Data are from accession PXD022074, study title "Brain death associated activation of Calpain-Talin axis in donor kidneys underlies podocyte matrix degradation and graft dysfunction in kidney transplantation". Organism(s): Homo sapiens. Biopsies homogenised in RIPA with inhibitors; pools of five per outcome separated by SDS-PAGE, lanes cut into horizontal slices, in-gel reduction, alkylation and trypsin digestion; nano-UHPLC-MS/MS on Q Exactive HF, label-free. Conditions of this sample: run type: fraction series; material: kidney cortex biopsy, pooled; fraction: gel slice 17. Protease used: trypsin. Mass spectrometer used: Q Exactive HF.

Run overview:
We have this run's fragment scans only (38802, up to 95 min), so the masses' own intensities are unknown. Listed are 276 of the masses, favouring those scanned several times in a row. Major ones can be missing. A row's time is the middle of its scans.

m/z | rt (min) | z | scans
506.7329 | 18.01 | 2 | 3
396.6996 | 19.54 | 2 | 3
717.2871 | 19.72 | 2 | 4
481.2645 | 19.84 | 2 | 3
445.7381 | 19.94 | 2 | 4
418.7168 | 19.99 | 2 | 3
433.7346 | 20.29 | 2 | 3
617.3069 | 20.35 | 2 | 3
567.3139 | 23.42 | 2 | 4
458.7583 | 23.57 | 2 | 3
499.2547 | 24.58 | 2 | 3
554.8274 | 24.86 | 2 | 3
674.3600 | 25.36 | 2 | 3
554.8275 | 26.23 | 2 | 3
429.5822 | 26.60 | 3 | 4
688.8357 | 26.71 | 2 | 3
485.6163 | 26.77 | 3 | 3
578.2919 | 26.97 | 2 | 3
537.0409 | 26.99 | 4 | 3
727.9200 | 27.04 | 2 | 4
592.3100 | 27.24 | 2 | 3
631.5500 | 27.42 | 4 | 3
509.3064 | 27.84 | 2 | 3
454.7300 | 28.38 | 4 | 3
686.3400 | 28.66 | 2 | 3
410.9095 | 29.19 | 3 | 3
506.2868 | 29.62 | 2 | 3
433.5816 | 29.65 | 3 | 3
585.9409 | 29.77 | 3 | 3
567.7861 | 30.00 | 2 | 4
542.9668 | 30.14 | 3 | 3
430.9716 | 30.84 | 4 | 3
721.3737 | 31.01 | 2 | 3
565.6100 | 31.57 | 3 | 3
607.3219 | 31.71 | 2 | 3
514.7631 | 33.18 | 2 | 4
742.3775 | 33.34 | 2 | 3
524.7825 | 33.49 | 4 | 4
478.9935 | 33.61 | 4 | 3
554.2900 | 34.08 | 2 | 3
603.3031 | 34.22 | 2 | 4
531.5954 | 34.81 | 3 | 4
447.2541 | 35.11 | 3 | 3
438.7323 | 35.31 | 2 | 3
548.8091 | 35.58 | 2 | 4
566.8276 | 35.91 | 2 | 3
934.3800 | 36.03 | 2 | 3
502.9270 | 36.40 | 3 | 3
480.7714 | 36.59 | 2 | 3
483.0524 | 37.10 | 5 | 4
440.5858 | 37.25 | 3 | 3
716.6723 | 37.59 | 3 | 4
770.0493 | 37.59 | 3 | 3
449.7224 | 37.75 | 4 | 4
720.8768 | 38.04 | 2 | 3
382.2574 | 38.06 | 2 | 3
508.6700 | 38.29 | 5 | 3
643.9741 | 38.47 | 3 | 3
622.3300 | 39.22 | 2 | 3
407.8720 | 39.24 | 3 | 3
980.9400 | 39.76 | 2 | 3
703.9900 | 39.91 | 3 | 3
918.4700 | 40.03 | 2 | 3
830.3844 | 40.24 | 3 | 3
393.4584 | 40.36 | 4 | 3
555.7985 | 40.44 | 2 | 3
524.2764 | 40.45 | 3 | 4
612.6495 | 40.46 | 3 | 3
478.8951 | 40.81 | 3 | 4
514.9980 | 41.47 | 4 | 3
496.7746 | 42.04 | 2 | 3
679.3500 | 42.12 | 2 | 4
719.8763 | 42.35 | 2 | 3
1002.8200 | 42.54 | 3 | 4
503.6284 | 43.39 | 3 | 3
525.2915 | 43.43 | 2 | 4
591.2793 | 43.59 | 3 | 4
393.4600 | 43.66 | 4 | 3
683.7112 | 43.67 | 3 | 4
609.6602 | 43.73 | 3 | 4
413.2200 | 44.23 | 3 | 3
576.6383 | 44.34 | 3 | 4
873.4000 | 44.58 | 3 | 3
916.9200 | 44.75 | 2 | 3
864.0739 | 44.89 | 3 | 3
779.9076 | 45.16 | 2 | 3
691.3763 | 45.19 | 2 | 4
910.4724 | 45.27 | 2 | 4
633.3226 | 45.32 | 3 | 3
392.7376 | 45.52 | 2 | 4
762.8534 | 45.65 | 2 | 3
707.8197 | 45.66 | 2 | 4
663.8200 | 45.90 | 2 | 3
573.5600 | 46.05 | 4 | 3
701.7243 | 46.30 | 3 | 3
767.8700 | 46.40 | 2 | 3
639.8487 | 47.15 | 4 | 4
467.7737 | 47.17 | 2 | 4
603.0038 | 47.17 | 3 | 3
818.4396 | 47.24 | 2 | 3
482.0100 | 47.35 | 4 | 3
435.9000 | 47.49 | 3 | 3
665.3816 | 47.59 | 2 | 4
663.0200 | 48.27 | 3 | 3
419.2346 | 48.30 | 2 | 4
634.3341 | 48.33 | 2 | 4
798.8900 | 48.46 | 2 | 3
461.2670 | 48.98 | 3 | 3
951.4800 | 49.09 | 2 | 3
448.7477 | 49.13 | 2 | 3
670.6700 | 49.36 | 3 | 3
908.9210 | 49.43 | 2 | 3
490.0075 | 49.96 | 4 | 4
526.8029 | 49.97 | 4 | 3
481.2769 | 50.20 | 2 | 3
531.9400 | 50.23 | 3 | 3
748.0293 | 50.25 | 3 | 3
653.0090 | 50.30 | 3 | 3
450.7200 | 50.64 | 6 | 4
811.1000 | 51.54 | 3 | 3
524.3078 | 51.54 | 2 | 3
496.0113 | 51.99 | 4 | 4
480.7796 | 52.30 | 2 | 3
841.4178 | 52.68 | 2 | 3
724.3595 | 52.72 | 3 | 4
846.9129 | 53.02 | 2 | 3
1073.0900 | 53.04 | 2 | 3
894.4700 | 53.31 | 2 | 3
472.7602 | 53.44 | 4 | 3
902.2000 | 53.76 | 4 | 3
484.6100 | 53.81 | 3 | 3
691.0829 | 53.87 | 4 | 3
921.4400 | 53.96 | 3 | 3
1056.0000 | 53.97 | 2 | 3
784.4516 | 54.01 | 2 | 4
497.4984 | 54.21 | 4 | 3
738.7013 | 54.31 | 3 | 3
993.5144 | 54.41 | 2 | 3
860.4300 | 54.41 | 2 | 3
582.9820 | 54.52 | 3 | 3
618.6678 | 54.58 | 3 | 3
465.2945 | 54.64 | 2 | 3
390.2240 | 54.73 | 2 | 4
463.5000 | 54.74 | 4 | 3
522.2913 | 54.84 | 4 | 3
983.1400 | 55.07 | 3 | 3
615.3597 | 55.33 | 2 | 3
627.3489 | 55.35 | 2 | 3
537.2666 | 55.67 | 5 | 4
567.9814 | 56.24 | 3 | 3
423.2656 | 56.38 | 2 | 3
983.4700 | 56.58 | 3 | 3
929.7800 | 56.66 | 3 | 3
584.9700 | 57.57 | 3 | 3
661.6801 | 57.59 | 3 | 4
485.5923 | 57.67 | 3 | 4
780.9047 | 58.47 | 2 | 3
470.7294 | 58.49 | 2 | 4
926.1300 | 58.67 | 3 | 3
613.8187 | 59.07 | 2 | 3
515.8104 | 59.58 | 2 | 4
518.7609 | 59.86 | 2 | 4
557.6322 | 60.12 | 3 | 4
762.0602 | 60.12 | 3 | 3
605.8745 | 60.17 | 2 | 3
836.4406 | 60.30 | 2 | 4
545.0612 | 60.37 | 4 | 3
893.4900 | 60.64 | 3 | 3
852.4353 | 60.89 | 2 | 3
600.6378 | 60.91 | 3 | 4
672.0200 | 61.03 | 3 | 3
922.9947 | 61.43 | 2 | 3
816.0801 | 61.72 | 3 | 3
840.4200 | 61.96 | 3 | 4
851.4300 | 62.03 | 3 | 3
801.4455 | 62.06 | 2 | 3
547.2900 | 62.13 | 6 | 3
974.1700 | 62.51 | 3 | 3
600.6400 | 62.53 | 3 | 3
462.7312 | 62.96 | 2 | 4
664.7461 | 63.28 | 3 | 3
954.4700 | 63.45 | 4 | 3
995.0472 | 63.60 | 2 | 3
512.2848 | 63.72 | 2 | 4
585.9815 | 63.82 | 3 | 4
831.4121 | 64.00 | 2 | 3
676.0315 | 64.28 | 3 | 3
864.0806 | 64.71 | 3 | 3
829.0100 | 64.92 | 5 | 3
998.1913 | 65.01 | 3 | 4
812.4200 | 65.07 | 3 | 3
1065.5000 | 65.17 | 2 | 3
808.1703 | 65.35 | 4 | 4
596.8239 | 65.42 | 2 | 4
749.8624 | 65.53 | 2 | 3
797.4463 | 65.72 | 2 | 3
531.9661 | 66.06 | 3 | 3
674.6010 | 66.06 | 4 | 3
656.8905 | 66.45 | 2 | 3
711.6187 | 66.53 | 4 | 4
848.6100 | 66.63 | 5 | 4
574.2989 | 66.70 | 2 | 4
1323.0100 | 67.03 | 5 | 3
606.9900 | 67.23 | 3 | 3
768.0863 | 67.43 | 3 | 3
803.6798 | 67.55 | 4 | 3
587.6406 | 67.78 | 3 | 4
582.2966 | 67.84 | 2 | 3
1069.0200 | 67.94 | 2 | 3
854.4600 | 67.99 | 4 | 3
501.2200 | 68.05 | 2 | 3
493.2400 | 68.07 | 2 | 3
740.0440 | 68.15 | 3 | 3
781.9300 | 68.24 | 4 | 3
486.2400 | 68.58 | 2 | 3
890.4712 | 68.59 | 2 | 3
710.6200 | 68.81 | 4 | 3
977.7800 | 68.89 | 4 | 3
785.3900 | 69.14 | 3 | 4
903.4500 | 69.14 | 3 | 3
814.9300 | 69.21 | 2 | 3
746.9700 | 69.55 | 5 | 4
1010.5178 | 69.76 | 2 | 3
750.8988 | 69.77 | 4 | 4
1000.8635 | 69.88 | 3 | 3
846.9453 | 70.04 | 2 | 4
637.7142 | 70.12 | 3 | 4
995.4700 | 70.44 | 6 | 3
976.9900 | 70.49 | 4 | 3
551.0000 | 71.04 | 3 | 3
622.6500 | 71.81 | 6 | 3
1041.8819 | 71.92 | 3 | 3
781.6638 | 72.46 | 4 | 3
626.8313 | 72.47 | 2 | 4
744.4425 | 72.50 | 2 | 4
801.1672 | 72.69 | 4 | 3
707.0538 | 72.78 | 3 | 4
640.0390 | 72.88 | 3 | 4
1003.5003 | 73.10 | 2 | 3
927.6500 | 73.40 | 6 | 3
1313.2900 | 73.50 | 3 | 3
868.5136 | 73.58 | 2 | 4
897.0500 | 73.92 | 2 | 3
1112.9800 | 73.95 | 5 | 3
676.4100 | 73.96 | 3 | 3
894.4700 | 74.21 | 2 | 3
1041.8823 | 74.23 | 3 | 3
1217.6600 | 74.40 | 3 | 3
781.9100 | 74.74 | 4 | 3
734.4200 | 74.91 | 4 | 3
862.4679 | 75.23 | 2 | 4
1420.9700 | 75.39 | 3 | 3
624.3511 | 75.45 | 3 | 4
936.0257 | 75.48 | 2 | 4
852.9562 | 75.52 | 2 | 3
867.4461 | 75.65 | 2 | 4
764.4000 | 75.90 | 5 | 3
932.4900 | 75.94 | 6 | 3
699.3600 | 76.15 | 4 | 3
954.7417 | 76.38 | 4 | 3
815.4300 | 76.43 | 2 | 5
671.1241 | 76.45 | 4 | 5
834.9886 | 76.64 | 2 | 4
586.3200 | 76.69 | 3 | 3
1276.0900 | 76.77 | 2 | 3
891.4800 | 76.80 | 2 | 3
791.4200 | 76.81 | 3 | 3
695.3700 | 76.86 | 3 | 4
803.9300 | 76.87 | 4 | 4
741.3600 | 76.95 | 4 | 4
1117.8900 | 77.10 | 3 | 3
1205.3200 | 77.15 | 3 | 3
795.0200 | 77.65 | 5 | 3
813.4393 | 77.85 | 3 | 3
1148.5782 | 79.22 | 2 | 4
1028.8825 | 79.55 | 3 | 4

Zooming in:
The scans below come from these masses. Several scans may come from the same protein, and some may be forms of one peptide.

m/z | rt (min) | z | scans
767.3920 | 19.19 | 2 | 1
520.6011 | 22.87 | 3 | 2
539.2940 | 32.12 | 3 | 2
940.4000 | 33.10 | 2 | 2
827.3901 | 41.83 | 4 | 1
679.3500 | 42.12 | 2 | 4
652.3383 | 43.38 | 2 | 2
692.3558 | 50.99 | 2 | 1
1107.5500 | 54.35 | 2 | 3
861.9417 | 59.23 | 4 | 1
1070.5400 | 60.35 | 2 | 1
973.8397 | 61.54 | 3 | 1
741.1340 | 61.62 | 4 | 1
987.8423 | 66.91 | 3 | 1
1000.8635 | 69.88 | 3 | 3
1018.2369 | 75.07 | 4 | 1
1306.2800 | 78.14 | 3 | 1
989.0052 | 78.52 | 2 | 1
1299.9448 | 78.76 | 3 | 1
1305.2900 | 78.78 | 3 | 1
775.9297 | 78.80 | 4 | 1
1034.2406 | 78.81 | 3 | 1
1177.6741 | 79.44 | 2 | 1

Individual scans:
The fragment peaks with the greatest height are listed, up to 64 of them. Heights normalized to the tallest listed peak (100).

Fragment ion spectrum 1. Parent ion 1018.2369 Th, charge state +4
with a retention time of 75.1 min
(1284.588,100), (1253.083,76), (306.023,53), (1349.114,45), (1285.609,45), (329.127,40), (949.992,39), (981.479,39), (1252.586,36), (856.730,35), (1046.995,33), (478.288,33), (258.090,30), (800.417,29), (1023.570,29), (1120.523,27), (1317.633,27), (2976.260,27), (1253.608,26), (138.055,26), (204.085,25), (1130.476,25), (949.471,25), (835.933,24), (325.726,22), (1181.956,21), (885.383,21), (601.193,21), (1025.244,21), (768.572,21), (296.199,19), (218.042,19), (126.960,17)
Sequences that fit:
- GGNASNSC(cam)TVLSLLGAPC(cam)AFMGSM(ox)APGHVADFLVADFRR (60%)
- something unlisted (40%)
Protein: Ketohexokinase (KHK, P50053), if the peptide is right
Annotated peaks:
478.29: y3
1023.57: y8
800.42: y14++
835.93: y15++
981.48: y18++
1047.00: y19++
1120.52: y20++
1284.59: y23++
856.73: y23+++
1252.59: y23-CH4SO++
1130.48: b12-H2O
329.13: internal APC(cam)
1253.08: y23-CH4SO++ M+1

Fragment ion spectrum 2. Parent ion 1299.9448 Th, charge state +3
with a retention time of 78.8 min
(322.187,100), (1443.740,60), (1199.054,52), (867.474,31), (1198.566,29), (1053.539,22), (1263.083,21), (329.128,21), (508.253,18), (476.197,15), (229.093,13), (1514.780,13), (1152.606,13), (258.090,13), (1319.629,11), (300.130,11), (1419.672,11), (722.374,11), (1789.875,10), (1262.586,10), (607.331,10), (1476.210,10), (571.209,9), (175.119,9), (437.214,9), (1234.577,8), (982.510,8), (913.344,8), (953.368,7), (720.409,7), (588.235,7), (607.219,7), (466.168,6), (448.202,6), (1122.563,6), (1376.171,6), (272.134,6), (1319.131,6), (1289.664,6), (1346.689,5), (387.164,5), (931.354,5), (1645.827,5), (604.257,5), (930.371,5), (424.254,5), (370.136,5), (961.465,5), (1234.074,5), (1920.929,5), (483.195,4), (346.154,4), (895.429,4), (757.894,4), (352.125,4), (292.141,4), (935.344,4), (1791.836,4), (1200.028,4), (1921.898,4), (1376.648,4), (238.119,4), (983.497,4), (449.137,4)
Sequences that fit:
- GGNASNSC(cam)TVLSLLGAPC(cam)AFMGSMAPGHVADFLVADFR (99%)
Protein: Ketohexokinase (KHK, P50053)
Annotated peaks:
175.12: y1
322.19: y2
437.21: y3
508.25: y4
720.41: y6
867.47: y7
982.51: y8
1053.54: y9
1152.61: y10
1289.66: y11
1346.69: y12
1443.74: y13
722.37: y13++
1514.78: y14
757.89: y14++
1645.83: y15
1789.88: y17
895.43: y17++
1920.93: y18
1198.57: y22++
1234.07: y23++
1262.59: y24++
1319.13: y25++
229.09: b3
300.13: b4
387.16: b5
588.24: b7
370.14: b5-NH3
483.20: b6-H2O
571.21: b7-NH3
930.37: b10-H2O
931.35: b10-NH3
272.13: a4
258.09: internal PC(cam)
292.14: internal PGH
329.13: internal APC(cam)
476.20: internal PC(cam)AF
1234.58: y23++ M+1
1263.08: y24++ M+1
1319.63: y25++ M+1

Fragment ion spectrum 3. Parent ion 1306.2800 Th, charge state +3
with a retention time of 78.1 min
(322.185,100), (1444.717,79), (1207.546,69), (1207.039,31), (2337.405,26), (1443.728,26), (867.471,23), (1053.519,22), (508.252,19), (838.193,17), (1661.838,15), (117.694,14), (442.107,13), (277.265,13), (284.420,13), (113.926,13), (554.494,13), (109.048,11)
Sequences that fit:
- GGNASNSC(cam)TVLSLLGAPC(cam)AFMGSM(ox)APGHVADFLVADFR isolated at M+3 (25%)
- GGNASNSC(cam)TVLSLLGAPC(cam)AFM(ox)GSMAPGHVADFLVADFR isolated at M+3 (25%)
- something unlisted (50%)
The peaks do not settle the modification site.
Protein: Ketohexokinase (KHK, P50053), if the peptide is right
Annotated peaks for the leading candidate:
322.19: y2
508.25: y4
867.47: y7
1053.52: y9
1443.73: y13
1661.84: y15

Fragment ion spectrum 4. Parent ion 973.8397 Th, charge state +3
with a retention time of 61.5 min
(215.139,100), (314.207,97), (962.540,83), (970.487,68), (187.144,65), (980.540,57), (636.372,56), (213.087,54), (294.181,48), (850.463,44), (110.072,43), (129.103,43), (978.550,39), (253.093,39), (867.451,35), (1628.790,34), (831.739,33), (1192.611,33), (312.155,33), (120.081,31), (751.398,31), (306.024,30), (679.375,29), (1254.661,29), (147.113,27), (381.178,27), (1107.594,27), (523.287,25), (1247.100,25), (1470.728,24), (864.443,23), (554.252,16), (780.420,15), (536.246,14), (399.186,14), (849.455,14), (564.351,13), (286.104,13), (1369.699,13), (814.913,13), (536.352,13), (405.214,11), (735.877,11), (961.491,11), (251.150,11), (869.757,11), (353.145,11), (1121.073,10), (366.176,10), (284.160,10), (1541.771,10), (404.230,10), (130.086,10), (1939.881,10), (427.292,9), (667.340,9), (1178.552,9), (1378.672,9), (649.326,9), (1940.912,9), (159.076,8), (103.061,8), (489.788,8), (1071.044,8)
Sequences that fit:
- TIVLHDTSLPDVSATDFEKVDLTQFK (99%)
Protein: Ketohexokinase (KHK, P50053)
Annotated peaks:
147.11: y1
294.18: y2
523.29: y4
636.37: y5
751.40: y6
850.46: y7
978.55: y8
489.79: y8++
1107.59: y9
1254.66: y10
1369.70: y11
1470.73: y12
735.88: y12++
1541.77: y13
1628.79: y14
814.91: y14++
864.44: y15++
970.49: y17++
1121.07: y20++
1247.10: y22++
215.14: b2
314.21: b3
427.29: b4
564.35: b5
679.38: b6
780.42: b7
867.45: b8
980.54: b9
1192.61: b11
129.10: y1-H2O
130.09: y1-NH3
404.23: y3-H2O
405.21: y3-NH3
961.49: y17-H2O++
849.46: b8-H2O
962.54: b9-H2O
1378.67: b25-NH3++
187.14: a2
536.35: a5
159.08: internal SA
213.09: internal PD
251.15: internal LH
253.09: internal HD
312.16: internal PDV
366.18: internal LHD
399.19: internal PDVS
110.07: imm(H)
120.08: imm(F)

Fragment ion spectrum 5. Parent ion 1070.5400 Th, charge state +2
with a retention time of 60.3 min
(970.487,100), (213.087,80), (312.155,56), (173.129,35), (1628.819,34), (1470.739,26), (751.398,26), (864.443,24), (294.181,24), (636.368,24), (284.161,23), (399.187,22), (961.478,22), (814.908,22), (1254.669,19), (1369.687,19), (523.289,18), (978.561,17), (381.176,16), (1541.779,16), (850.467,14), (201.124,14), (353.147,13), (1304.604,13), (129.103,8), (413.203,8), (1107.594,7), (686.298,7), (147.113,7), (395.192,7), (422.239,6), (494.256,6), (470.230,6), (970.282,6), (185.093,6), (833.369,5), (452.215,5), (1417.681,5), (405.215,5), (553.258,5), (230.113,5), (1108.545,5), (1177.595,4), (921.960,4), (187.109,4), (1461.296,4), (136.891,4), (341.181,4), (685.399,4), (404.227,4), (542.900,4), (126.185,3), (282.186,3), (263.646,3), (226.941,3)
Compared with scan 4, the neutral mass is about 779.43 Da lighter. Recurring here: scan 4's y10, y11, y12, y13, y14, y14++, y15++ and y17++.
Sequences that fit:
- SLPDVSATDFEKVDLTQFK (99%)
Protein: Ketohexokinase (KHK, P50053)
Annotated peaks:
147.11: y1
294.18: y2
422.24: y3
523.29: y4
636.37: y5
751.40: y6
850.47: y7
978.56: y8
1107.59: y9
1254.67: y10
1369.69: y11
1470.74: y12
1541.78: y13
1628.82: y14
814.91: y14++
864.44: y15++
921.96: y16++
970.49: y17++
201.12: b2
413.20: b4
129.10: y1-H2O
404.23: y3-H2O
405.22: y3-NH3
961.48: y17-H2O++
395.19: b4-H2O
494.26: b5-H2O
173.13: a2
185.09: internal PD-CO
187.11: internal VS
213.09: internal PD
230.11: internal TQ
312.16: internal PDV
399.19: internal PDVS

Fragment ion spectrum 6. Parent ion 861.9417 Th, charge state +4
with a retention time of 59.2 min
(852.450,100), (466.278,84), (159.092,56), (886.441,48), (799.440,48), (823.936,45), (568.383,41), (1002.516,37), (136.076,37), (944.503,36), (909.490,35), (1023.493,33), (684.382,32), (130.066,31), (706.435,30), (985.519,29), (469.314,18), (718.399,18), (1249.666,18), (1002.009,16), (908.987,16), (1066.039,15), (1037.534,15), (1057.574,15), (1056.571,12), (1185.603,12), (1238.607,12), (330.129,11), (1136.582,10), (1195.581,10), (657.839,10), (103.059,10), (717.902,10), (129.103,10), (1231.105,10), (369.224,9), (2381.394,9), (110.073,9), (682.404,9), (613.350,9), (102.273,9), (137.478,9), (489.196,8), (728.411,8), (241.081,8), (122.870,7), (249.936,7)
Sequences that fit:
- KGAVLVC(cam)AWAEEGADALGPDGKLLHSDAFPPPR (99%)
Protein: Ketohexokinase (KHK, P50053)
Annotated peaks:
369.22: y3
466.28: y4
613.35: y5
684.38: y6
886.44: y8
1023.49: y9
1136.58: y10
1249.67: y11
717.90: y13++
823.94: y15++
852.45: y16++
908.99: y17++
944.50: y18++
1002.01: y19++
1037.53: y20++
1066.04: y21++
469.31: b5
568.38: b6
728.41: b7
799.44: b8
985.52: b9
1056.57: b10
1185.60: b11
657.84: b12++
330.13: internal AEE
110.07: imm(H)
159.09: imm(W)
1002.52: y19++ M+1
1057.57: b10 M+1

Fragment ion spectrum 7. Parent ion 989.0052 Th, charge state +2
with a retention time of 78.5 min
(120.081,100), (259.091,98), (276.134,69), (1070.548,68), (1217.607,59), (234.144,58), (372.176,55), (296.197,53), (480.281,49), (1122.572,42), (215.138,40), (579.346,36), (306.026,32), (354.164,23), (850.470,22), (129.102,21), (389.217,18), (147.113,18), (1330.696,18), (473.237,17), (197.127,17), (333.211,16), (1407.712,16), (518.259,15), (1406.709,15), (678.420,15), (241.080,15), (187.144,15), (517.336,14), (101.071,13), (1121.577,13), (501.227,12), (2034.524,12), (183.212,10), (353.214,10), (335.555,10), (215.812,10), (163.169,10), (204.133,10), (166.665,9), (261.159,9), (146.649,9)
Sequences that fit:
- EELFQLFGYGDVVFVSK (99%)
Protein: Ketohexokinase (KHK, P50053)
Annotated peaks:
147.11: y1
234.14: y2
333.21: y3
480.28: y4
579.35: y5
678.42: y6
850.47: y8
1070.55: y10
1217.61: y11
1330.70: y12
259.09: b2
372.18: b3
129.10: y1-H2O
241.08: b2-H2O
354.16: b3-H2O
501.23: b4-H2O
261.16: internal LF
276.13: internal FQ
389.22: internal LFQ
518.26: internal ELFQ
101.07: imm(Q)
120.08: imm(F)

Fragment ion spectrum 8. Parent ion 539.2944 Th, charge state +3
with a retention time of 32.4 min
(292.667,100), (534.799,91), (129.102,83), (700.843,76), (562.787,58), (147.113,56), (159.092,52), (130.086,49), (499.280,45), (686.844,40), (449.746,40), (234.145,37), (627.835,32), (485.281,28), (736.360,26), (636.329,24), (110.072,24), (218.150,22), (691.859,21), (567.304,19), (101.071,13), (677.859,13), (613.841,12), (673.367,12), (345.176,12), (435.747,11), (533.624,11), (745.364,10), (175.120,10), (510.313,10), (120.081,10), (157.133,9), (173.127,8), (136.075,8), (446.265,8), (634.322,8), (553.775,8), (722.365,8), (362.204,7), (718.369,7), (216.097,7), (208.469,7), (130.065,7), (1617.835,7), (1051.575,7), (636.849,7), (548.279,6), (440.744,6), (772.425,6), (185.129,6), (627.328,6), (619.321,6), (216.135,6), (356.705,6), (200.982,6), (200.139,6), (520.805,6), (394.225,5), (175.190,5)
Sequences that fit:
- RRGVDVSQVAWQSK (99%)
Protein: Ketohexokinase (KHK, P50053)
Annotated peaks:
147.11: y1
234.15: y2
362.20: y3
548.28: y4
619.32: y5
292.67: b5++
449.75: b8++
499.28: b9++
534.80: b10++
627.84: b11++
129.10: y1-H2O
130.09: y1-NH3
216.14: y2-H2O
345.18: y3-NH3
567.30: b5-NH3
440.74: b8-H2O++
533.62: parent-NH3+++
216.10: internal SQ
101.07: imm(Q)
159.09: imm(W)

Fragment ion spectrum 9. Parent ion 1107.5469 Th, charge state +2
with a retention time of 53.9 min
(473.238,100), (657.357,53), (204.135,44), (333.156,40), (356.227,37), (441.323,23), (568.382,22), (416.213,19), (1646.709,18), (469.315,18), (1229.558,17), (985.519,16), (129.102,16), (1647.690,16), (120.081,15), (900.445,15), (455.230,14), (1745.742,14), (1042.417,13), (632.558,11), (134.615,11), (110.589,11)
Against scan 6, this peptide measures about 1230.66 Da lighter. Shared peaks include scan 6's b5, b6 and b9.
Sequences that fit:
- KGAVLVC(cam)AWAEEGADALGPDGK (90%)
Protein: Ketohexokinase (KHK, P50053)
Annotated peaks:
204.14: y2
416.21: y4
473.24: y5
657.36: y7
900.45: y10
1229.56: y13
1646.71: y16
356.23: b4
469.32: b5
568.38: b6
985.52: b9
129.10: y1-H2O
455.23: y5-H2O

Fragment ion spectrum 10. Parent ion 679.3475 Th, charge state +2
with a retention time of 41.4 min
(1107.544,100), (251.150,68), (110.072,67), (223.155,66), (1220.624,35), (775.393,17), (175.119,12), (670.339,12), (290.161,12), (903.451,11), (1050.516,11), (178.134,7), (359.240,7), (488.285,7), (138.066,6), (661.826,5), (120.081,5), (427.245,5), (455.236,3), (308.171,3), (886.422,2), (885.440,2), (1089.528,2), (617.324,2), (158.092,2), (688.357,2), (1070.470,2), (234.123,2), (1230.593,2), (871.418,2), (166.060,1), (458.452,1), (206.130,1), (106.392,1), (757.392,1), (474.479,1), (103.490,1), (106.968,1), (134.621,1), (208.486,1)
Sequences that fit:
- HLGFQSAEEALR (99%)
Protein: Ketohexokinase (KHK, P50053)
Annotated peaks:
175.12: y1
359.24: y3
488.29: y4
617.32: y5
688.36: y6
775.39: y7
903.45: y8
1050.52: y9
1107.54: y10
1220.62: y11
251.15: b2
308.17: b3
455.24: b4
670.34: b6
1070.47: b10
158.09: y1-NH3
757.39: y7-H2O
885.44: y8-H2O
886.42: y8-NH3
1089.53: y10-H2O
290.16: b3-H2O
223.16: a2
427.25: a4
110.07: imm(H)
120.08: imm(F)

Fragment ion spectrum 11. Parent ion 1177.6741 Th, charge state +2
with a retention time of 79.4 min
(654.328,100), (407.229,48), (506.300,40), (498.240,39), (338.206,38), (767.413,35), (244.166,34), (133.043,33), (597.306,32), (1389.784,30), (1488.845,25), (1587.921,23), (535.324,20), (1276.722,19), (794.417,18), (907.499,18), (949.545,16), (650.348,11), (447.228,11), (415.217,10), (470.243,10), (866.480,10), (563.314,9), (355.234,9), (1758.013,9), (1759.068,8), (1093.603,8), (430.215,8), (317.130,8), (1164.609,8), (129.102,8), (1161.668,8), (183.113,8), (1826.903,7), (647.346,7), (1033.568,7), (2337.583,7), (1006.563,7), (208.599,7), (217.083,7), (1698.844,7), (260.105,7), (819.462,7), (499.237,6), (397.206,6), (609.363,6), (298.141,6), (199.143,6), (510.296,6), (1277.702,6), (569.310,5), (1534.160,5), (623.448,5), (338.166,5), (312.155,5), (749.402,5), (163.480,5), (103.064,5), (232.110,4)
Sequences that fit:
- (pyro)-QILC(cam)VGLVVLDVISLVDKYPK (99%)
Protein: Ketohexokinase (KHK, P50053)
Annotated peaks:
244.17: y2
407.23: y3
535.32: y4
650.35: y5
949.55: y8
1161.67: y10
1276.72: y11
1389.78: y12
1488.85: y13
1587.92: y14
1758.01: y16
338.21: b3
498.24: b4
597.31: b5
654.33: b6
767.41: b7
866.48: b8
129.10: y1-H2O
749.40: b7-H2O
470.24: a4
569.31: a5
232.11: internal C(cam)V-CO
260.11: internal C(cam)V
317.13: internal C(cam)VG
430.22: internal LC(cam)VG
133.04: imm(C(cam))
Looks chimeric with: VVDTLGAGDTFNASVIFSLSQGR/2 at m/z 1177.61, with b2 199.14, b4 415.22, y4 447.23, y6 647.35, y7 794.42, y8 907.50, y9 1006.56, y10 1093.60, y16 1698.84, y18 1826.90

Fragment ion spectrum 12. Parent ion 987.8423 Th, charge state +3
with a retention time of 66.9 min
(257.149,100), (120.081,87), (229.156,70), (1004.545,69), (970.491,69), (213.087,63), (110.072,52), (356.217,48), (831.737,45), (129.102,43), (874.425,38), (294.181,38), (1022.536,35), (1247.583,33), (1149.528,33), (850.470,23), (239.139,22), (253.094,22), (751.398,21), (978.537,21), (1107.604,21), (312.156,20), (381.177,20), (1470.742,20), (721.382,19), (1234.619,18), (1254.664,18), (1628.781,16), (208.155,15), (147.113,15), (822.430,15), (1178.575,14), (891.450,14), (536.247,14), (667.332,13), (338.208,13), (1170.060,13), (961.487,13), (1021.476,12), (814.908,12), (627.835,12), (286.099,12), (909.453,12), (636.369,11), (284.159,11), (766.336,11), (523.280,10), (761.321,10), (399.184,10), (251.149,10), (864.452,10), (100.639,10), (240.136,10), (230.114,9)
Against scan 4, this peptide measures about 42.01 Da heavier. Recurring here: scan 4's y6, y7, y9, y10, y12, y14++, y15++ and y17++. Shifted by that mass: that scan's b2 to 257.15, b3 to 356.22, b6 to 721.38, b7 to 822.43, b8 to 909.45.
Sequences that fit:
- (ac)-TIVLHDTSLPDVSATDFEKVDLTQFK (85%)
- something unlisted (15%)
Protein: Ketohexokinase (KHK, P50053)
Annotated peaks:
147.11: y1
294.18: y2
523.28: y4
636.37: y5
751.40: y6
850.47: y7
1107.60: y9
1254.66: y10
627.84: y10++
1470.74: y12
814.91: y14++
864.45: y15++
970.49: y17++
1178.58: y21++
257.15: b2
356.22: b3
721.38: b6
822.43: b7
909.45: b8
1022.54: b9
1234.62: b11
129.10: y1-H2O
961.49: y17-H2O++
1170.06: y21-NH3++
239.14: b2-H2O
338.21: b3-H2O
891.45: b8-H2O
1004.55: b9-H2O
229.16: a2
213.09: internal PD
230.11: internal TQ
251.15: internal LH
253.09: internal HD
312.16: internal PDV
399.18: internal PDVS
110.07: imm(H)
120.08: imm(F)

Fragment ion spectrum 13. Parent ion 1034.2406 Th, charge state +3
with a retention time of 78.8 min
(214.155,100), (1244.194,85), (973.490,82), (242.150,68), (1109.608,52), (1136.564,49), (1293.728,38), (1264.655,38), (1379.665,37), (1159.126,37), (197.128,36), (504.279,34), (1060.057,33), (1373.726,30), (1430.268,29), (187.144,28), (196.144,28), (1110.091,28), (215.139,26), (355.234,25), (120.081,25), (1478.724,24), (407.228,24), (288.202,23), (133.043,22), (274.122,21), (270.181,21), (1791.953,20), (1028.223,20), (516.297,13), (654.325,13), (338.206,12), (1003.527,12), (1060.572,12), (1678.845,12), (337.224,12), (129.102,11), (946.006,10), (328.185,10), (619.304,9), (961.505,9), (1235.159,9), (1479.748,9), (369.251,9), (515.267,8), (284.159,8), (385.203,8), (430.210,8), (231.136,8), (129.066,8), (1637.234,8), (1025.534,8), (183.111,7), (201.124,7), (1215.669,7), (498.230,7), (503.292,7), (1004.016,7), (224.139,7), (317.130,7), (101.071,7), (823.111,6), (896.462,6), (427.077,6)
Sequences that fit:
- QILC(cam)VGLVVLDVISLVDKYPKEDSEIR (99%)
Protein: Ketohexokinase (KHK, P50053)
Annotated peaks:
288.20: y2
504.28: y4
619.30: y5
973.49: y8
1136.56: y9
1264.66: y10
1379.67: y11
1478.72: y12
1678.85: y14
1791.95: y15
896.46: y15++
946.01: y16++
1003.53: y17++
1060.06: y18++
1109.61: y19++
1159.13: y20++
1215.67: y21++
1244.19: y22++
1293.73: y23++
1373.73: y24++
1430.27: y25++
242.15: b2
355.23: b3
515.27: b4
430.21: y7-NH3++
1235.16: y22-H2O++
224.14: b2-H2O
337.22: b3-H2O
338.21: b3-NH3
498.23: b4-NH3
654.33: b6-NH3
101.07: a1
214.16: a2
1028.22: parent-H2O+++
183.11: internal IS-H2O
201.12: internal IS
270.18: internal VGL
274.12: internal LC(cam)
317.13: internal C(cam)VG
328.19: internal VLD
369.25: internal VGLV
133.04: imm(C(cam))

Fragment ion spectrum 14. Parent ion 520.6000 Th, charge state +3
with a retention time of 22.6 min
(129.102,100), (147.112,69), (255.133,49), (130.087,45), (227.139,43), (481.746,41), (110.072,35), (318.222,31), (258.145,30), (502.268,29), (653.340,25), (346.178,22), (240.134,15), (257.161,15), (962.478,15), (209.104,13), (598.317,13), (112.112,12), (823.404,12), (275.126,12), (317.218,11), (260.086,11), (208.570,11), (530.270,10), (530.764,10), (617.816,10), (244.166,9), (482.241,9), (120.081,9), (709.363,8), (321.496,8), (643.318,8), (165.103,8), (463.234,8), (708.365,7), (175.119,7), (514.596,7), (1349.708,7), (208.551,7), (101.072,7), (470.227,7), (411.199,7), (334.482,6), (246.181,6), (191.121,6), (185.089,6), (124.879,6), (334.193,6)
Sequences that fit:
- (+26)-IDAHNTRQPPEQK (90%)
Protein: Ketohexokinase (KHK, P50053)
Annotated peaks:
147.11: y1
598.32: y5
617.82: y10++
653.34: y11++
255.13: b2
463.23: b4
962.48: b8
481.75: b8++
530.27: b9++
643.32: b11++
129.10: y1-H2O
130.09: y1-NH3
257.16: y2-H2O
258.15: y2-NH3
708.37: y6-H2O
112.11: a1
227.14: a2
514.60: parent-H2O+++
209.10: internal AH
101.07: imm(Q)
110.07: imm(H)

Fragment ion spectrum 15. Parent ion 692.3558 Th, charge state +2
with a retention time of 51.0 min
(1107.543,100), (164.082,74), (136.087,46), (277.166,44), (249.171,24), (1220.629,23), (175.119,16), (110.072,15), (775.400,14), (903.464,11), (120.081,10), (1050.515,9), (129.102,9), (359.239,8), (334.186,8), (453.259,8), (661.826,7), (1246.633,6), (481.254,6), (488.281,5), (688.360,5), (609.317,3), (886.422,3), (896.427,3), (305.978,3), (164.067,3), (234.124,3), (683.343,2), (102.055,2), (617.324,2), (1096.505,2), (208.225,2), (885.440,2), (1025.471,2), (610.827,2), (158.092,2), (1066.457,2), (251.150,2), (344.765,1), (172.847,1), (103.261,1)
Compared with scan 10, this peptide measures about 26.02 Da heavier. Shared peaks include that scan's y4, y5, y6, y7, y8, y9, y10 and y11. Moved by the same mass: that scan's b2 to 277.17, b3 to 334.19, b4 to 481.25, b10 to 1096.51.
Sequences that fit:
- (+26)-HLGFQSAEEALR (85%)
- something unlisted (15%)
Protein: Ketohexokinase (KHK, P50053)
Annotated peaks:
175.12: y1
359.24: y3
488.28: y4
617.32: y5
688.36: y6
775.40: y7
903.46: y8
1050.52: y9
1107.54: y10
1220.63: y11
610.83: y11++
164.08: b1
277.17: b2
334.19: b3
481.25: b4
609.32: b5
896.43: b8
1025.47: b9
1096.51: b10
158.09: y1-NH3
885.44: y8-H2O
886.42: y8-NH3
136.09: a1
249.17: a2
453.26: a4
683.34: parent-H2O++
102.06: imm(E)
110.07: imm(H)
120.08: imm(F)

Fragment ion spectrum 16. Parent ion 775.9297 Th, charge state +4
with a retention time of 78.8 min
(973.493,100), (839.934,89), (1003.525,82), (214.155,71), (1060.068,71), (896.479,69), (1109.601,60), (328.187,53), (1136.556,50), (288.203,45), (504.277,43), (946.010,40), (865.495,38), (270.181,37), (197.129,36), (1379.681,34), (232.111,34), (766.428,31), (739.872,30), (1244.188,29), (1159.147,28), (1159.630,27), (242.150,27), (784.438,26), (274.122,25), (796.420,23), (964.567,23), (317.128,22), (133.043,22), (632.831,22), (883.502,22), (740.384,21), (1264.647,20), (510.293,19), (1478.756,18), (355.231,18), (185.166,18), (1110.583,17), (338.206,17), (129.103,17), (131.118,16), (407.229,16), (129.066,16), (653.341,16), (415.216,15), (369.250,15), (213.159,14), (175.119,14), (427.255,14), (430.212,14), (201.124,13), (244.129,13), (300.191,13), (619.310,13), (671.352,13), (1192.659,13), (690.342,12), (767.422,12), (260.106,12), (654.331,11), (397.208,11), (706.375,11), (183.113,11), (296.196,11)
The same neutral mass as scan 13, in a different charge state and at about the same time. The peaks in common include that scan's y11, y12, y15++, y16++, y17++, y18++, y19++ and y22++.
Sequences that fit:
- QILC(cam)VGLVVLDVISLVDKYPKEDSEIR (99%)
Protein: Ketohexokinase (KHK, P50053)
Annotated peaks:
175.12: y1
288.20: y2
504.28: y4
619.31: y5
973.49: y8
1136.56: y9
1264.65: y10
632.83: y10++
1379.68: y11
690.34: y11++
1478.76: y12
739.87: y12++
796.42: y13++
839.93: y14++
896.48: y15++
946.01: y16++
1003.53: y17++
1060.07: y18++
1109.60: y19++
1244.19: y22++
242.15: b2
355.23: b3
671.35: b6
784.44: b7
883.50: b8
244.13: y4-NH3++
430.21: y7-NH3++
338.21: b3-NH3
653.34: b6-H2O
654.33: b6-NH3
766.43: b7-H2O
865.50: b8-H2O
964.57: b9-H2O
214.16: a2
183.11: internal IS-H2O
185.17: internal LV-CO
201.12: internal IS
213.16: internal LV
232.11: internal C(cam)V-CO
260.11: internal C(cam)V
270.18: internal VGL
274.12: internal LC(cam)
300.19: internal VIS
317.13: internal C(cam)VG
328.19: internal VLD
369.25: internal VGLV
415.22: internal DVIS
427.26: internal VVLD
133.04: imm(C(cam))

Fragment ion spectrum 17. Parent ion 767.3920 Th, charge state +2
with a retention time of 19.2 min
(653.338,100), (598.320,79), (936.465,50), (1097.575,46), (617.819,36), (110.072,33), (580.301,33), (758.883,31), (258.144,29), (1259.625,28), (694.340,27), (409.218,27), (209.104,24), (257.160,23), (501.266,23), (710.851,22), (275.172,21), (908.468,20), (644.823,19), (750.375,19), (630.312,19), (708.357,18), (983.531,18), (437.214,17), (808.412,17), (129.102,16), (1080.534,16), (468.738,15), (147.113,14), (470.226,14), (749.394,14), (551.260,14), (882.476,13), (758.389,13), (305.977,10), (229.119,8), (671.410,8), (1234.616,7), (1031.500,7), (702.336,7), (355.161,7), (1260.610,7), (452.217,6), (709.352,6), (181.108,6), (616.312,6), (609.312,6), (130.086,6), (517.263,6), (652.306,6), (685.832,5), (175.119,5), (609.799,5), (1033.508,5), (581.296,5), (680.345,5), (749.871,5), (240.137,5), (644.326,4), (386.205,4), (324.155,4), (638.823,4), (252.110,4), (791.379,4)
Against scan 14, the neutral mass is about 26.01 Da lighter. The peaks in common include scan 14's y1, y5, y10++ and y11++. Moved by the same mass, divided by the ion's charge: that scan's b2 to 229.12, b4 to 437.21, b8 to 936.47, b8++ to 468.74, b9++ to 517.26.
Sequences that fit:
- IDAHNTRQPPEQK (99%)
Protein: Ketohexokinase (KHK, P50053)
Annotated peaks:
147.11: y1
275.17: y2
501.27: y4
598.32: y5
882.48: y7
983.53: y8
1097.58: y9
1234.62: y10
617.82: y10++
653.34: y11++
710.85: y12++
229.12: b2
437.21: b4
551.26: b5
652.31: b6
808.41: b7
936.47: b8
468.74: b8++
1033.51: b9
517.26: b9++
1259.63: b11
630.31: b11++
694.34: b12++
129.10: y1-H2O
130.09: y1-NH3
257.16: y2-H2O
258.14: y2-NH3
386.21: y3-H2O
581.30: y5-NH3
709.35: y6-NH3
1080.53: y9-NH3
609.31: y10-NH3++
644.33: y11-H2O++
644.82: y11-NH3++
702.34: y12-NH3++
791.38: b7-NH3
685.83: b12-NH3++
409.22: a4
908.47: a8
758.39: parent-H2O++
758.88: parent-NH3++
181.11: internal AH-CO
209.10: internal AH
252.11: internal HN
324.16: internal PPE
355.16: internal PEQ
452.22: internal QPPE
110.07: imm(H)

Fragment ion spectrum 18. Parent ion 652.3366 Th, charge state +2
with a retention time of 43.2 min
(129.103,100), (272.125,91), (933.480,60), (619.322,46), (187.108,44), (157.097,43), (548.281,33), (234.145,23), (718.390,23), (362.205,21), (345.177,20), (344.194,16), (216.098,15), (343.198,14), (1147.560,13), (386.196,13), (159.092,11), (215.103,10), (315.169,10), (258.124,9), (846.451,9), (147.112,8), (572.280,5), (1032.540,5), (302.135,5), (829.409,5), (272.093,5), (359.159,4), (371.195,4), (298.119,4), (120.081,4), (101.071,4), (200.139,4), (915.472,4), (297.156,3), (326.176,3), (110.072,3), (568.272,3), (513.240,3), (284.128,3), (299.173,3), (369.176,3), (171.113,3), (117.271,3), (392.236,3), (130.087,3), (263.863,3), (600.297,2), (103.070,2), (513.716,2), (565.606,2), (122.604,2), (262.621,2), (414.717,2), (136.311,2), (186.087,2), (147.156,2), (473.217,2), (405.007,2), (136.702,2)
Compared with scan 8, the neutral mass is about 312.20 Da lighter. The peaks in common include that scan's y1, y2, y3, y4 and y5.
Sequences that fit:
- GVDVSQVAWQSK (99%)
Protein: Ketohexokinase (KHK, P50053)
Annotated peaks:
147.11: y1
234.15: y2
362.21: y3
548.28: y4
619.32: y5
718.39: y6
846.45: y7
933.48: y8
1032.54: y9
157.10: b2
272.13: b3
371.20: b4
130.09: y1-NH3
344.19: y3-H2O
345.18: y3-NH3
915.47: y8-H2O
568.27: b6-H2O
129.10: a2
343.20: a4
171.11: internal VA
187.11: internal VS
215.10: internal VD
216.10: internal SQ
258.12: internal AW
297.16: internal VSQ-H2O
299.17: internal QVA
302.14: internal DVS
315.17: internal VSQ
473.22: internal AWQS
101.07: imm(Q)
159.09: imm(W)

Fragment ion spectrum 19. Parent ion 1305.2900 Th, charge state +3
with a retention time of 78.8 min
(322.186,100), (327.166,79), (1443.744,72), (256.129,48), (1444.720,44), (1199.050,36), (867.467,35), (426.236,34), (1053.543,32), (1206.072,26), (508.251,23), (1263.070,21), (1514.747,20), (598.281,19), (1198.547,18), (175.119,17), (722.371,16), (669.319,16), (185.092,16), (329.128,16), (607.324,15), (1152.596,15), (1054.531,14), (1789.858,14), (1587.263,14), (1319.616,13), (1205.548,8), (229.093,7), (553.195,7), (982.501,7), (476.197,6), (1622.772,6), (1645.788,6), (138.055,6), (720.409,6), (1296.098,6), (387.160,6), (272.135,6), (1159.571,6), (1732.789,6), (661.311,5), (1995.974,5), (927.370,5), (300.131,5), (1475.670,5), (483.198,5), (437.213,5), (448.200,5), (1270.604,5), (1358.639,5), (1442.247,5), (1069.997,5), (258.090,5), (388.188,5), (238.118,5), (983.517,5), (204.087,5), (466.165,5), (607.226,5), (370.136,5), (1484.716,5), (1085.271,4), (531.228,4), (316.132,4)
Compared with scan 2, this peptide measures about 16.04 Da heavier. Recurring here: that scan's y6, y7, y8, y9, y10, y13, y13++ and y17. Moved by the same mass, divided by the ion's charge: scan 2's y24++ to 1270.60.
Sequences that fit:
- GGNASNSC(cam)TVLSLLGAPC(cam)AFM(ox)GSMAPGHVADFLVADFR (85%)
- something unlisted (15%)
Protein: Ketohexokinase (KHK, P50053)
Annotated peaks:
175.12: y1
322.19: y2
437.21: y3
508.25: y4
607.32: y5
720.41: y6
867.47: y7
982.50: y8
1053.54: y9
1152.60: y10
1443.74: y13
722.37: y13++
1514.75: y14
1645.79: y15
1789.86: y17
1270.60: y24++
229.09: b3
300.13: b4
387.16: b5
370.14: b5-NH3
483.20: b6-H2O
1484.72: b16-H2O
272.14: a4
258.09: internal PC(cam)
329.13: internal APC(cam)
476.20: internal PC(cam)AF

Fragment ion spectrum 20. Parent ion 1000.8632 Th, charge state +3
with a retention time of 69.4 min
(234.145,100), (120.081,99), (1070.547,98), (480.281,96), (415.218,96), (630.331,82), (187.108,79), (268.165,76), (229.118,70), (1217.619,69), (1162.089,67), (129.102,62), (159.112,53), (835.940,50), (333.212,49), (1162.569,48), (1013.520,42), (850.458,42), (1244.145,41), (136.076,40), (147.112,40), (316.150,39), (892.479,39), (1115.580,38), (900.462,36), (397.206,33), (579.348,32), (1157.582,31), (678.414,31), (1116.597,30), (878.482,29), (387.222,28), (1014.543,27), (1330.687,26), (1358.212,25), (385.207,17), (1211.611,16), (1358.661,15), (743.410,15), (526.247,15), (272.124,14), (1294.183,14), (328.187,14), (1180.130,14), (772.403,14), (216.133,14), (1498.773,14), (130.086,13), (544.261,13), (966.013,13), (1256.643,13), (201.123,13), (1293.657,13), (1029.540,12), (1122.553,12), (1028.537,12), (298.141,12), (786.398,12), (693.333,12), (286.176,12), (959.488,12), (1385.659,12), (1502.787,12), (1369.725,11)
Against scan 7, this peptide measures about 1023.57 Da heavier. Shared peaks include that scan's y3, y4, y5, y6, y8, y10, y11 and y12.
Sequences that fit:
- VSVEVEKPREELFQLFGYGDVVFVSK (99%)
Protein: Ketohexokinase (KHK, P50053)
Annotated peaks:
147.11: y1
234.15: y2
333.21: y3
480.28: y4
579.35: y5
678.41: y6
850.46: y8
1013.52: y9
1070.55: y10
1217.62: y11
1330.69: y12
1115.58: y19++
1244.15: y21++
1358.21: y23++
187.11: b2
286.18: b3
415.22: b4
835.94: b14++
892.48: b15++
966.01: b16++
1162.09: b20++
1211.61: b21++
129.10: y1-H2O
130.09: y1-NH3
216.13: y2-H2O
268.17: b3-H2O
397.21: b4-H2O
159.11: a2
387.22: a4
201.12: internal VE-CO
229.12: internal VE
272.12: internal GDV
298.14: internal SVE-H2O
316.15: internal SVE
328.19: internal VEV
120.08: imm(F)
136.08: imm(Y)

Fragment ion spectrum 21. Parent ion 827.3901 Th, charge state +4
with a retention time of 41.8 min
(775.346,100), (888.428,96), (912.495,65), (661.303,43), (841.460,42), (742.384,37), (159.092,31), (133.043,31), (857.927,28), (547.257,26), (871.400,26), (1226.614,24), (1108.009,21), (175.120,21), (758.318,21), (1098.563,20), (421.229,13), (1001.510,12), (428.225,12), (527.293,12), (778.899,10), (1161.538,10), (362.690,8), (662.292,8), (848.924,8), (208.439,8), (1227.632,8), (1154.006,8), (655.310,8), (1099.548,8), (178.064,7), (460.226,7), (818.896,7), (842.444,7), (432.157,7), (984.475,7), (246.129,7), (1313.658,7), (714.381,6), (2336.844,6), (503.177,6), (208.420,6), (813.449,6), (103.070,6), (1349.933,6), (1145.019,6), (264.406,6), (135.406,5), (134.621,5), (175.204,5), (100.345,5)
Sequences that fit:
- RGVDVSQVAWQSKGDTPSSC(cam)C(cam)IINNSNGNR (99%)
Protein: Ketohexokinase (KHK, P50053)
Annotated peaks:
175.12: y1
460.23: y4
547.26: y5
661.30: y6
775.35: y7
888.43: y8
1001.51: y9
1161.54: y10
428.23: b4
527.29: b5
742.38: b7
841.46: b8
421.23: b8++
912.50: b9
1098.56: b10
1313.66: b12
857.93: b16++
758.32: y7-NH3
871.40: y8-NH3
984.48: y9-NH3
362.69: b7-H2O++
848.92: b16-H2O++
432.16: internal PSSC(cam)
133.04: imm(C(cam))
159.09: imm(W)

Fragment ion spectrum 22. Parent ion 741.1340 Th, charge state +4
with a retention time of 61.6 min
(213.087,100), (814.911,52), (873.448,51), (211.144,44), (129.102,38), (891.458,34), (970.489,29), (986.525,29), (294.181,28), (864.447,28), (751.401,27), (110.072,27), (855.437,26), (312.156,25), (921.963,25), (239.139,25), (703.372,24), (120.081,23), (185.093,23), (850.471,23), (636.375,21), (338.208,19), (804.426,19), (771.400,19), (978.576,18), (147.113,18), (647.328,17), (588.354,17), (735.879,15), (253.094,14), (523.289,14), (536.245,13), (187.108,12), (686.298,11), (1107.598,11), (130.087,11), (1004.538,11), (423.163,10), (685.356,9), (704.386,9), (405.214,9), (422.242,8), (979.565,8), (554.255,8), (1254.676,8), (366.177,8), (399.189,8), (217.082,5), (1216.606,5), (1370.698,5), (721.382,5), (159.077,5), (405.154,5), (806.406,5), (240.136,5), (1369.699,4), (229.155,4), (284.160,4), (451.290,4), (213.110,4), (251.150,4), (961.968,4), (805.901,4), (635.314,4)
The same neutral mass as scan 12, in a different charge state, but 5 min earlier. The peaks in common include scan 12's y5, y6, y7, y9, y10, y14++, y15++ and y17++.
Sequences that fit:
- (ac)-TIVLHDTSLPDVSATDFEKVDLTQFK (85%)
- something unlisted (15%)
Protein: Ketohexokinase (KHK, P50053)
Annotated peaks:
147.11: y1
294.18: y2
422.24: y3
523.29: y4
636.38: y5
751.40: y6
850.47: y7
978.58: y8
1107.60: y9
1254.68: y10
1369.70: y11
685.36: y11++
735.88: y12++
771.40: y13++
814.91: y14++
864.45: y15++
921.96: y16++
970.49: y17++
647.33: y17+++
721.38: b6
129.10: y1-H2O
130.09: y1-NH3
405.21: y3-NH3
805.90: y14-H2O++
806.41: y14-NH3++
855.44: y15-H2O++
961.97: y17-NH3++
239.14: b2-H2O
338.21: b3-H2O
451.29: b4-H2O
588.35: b5-H2O
703.37: b6-H2O
804.43: b7-H2O
891.46: b8-H2O
1004.54: b9-H2O
229.16: a2
159.08: internal SA
185.09: internal PD-CO
187.11: internal VS
211.14: internal LP
213.09: internal PD
217.08: internal DT
251.15: internal LH
253.09: internal HD
312.16: internal PDV
366.18: internal LHD
399.19: internal PDVS
110.07: imm(H)
120.08: imm(F)
1370.70: y11 M+1

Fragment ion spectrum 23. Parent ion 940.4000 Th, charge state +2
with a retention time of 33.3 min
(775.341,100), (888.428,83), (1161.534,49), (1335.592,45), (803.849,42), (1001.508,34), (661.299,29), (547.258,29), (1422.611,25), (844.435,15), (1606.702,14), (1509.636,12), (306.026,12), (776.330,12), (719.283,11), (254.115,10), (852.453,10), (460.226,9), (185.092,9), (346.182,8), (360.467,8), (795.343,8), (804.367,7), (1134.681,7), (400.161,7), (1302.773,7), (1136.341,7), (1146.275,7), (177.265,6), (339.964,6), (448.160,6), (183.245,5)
Compared with scan 21, the neutral mass is about 1426.75 Da lighter. The peaks in common include that scan's y4, y5, y6, y7, y8, y9 and y10.
Sequences that fit:
- GDTPSSC(pam)C(cam)IINNSNGNR (90%)
Protein: Ketohexokinase (KHK, P50053)
Annotated peaks:
346.18: y3
460.23: y4
547.26: y5
661.30: y6
775.34: y7
888.43: y8
1001.51: y9
1161.53: y10
1335.59: y11
1422.61: y12
1509.64: y13
1606.70: y14
803.85: y14++
795.34: y14-NH3++
185.09: internal PS
719.28: internal PSSC(pam)C(cam)I

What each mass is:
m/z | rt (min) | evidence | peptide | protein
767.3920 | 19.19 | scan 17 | IDAHNTRQPPEQK | KHK
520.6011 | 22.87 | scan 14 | (+26)-IDAHNTRQPPEQK | KHK
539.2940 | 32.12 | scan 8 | RRGVDVSQVAWQSK | KHK
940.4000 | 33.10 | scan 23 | GDTPSSC(pam)C(cam)IINNSNGNR | KHK
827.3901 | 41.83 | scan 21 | RGVDVSQVAWQSKGDTPSSC(cam)C(cam)IINNSNGNR | KHK
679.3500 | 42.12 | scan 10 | HLGFQSAEEALR | KHK
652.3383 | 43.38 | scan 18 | GVDVSQVAWQSK | KHK
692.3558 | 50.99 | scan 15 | (+26)-HLGFQSAEEALR | KHK
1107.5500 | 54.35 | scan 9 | KGAVLVC(cam)AWAEEGADALGPDGK | KHK
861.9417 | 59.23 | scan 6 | KGAVLVC(cam)AWAEEGADALGPDGKLLHSDAFPPPR | KHK
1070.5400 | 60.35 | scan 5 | SLPDVSATDFEKVDLTQFK | KHK
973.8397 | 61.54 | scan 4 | TIVLHDTSLPDVSATDFEKVDLTQFK | KHK
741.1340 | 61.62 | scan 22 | (ac)-TIVLHDTSLPDVSATDFEKVDLTQFK | KHK
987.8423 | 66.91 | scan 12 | (ac)-TIVLHDTSLPDVSATDFEKVDLTQFK | KHK
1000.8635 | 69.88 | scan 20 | VSVEVEKPREELFQLFGYGDVVFVSK | KHK
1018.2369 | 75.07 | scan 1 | GGNASNSC(cam)TVLSLLGAPC(cam)AFMGSM(ox)APGHVADFLVADFRR (uncertain) | KHK, if the peptide is right
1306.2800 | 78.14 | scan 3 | GGNASNSC(cam)TVLSLLGAPC(cam)AFMGSM(ox)APGHVADFLVADFR isolated at M+3 (only a guess) | KHK, if the peptide is right
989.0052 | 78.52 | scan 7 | EELFQLFGYGDVVFVSK | KHK
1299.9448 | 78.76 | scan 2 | GGNASNSC(cam)TVLSLLGAPC(cam)AFMGSMAPGHVADFLVADFR | KHK
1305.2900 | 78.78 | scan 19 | GGNASNSC(cam)TVLSLLGAPC(cam)AFM(ox)GSMAPGHVADFLVADFR | KHK
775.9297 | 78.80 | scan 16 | QILC(cam)VGLVVLDVISLVDKYPKEDSEIR | KHK
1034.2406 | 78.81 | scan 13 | QILC(cam)VGLVVLDVISLVDKYPKEDSEIR | KHK
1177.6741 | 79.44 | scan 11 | (pyro)-QILC(cam)VGLVVLDVISLVDKYPK | KHK

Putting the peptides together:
- Scans 2, 4, 5, 6, 7, 8, 9, 10, 11, 12, 13, 14, 15, 16, 17, 18, 19, 20, 21, 22 and 23: 15 peptides of Ketohexokinase (KHK, P50053). These scans cover residues 5-31, 40-134, 153-165, 168-193, 198-209 and 217-249 of its 298 residues. Scans 1 and 3 may belong here too.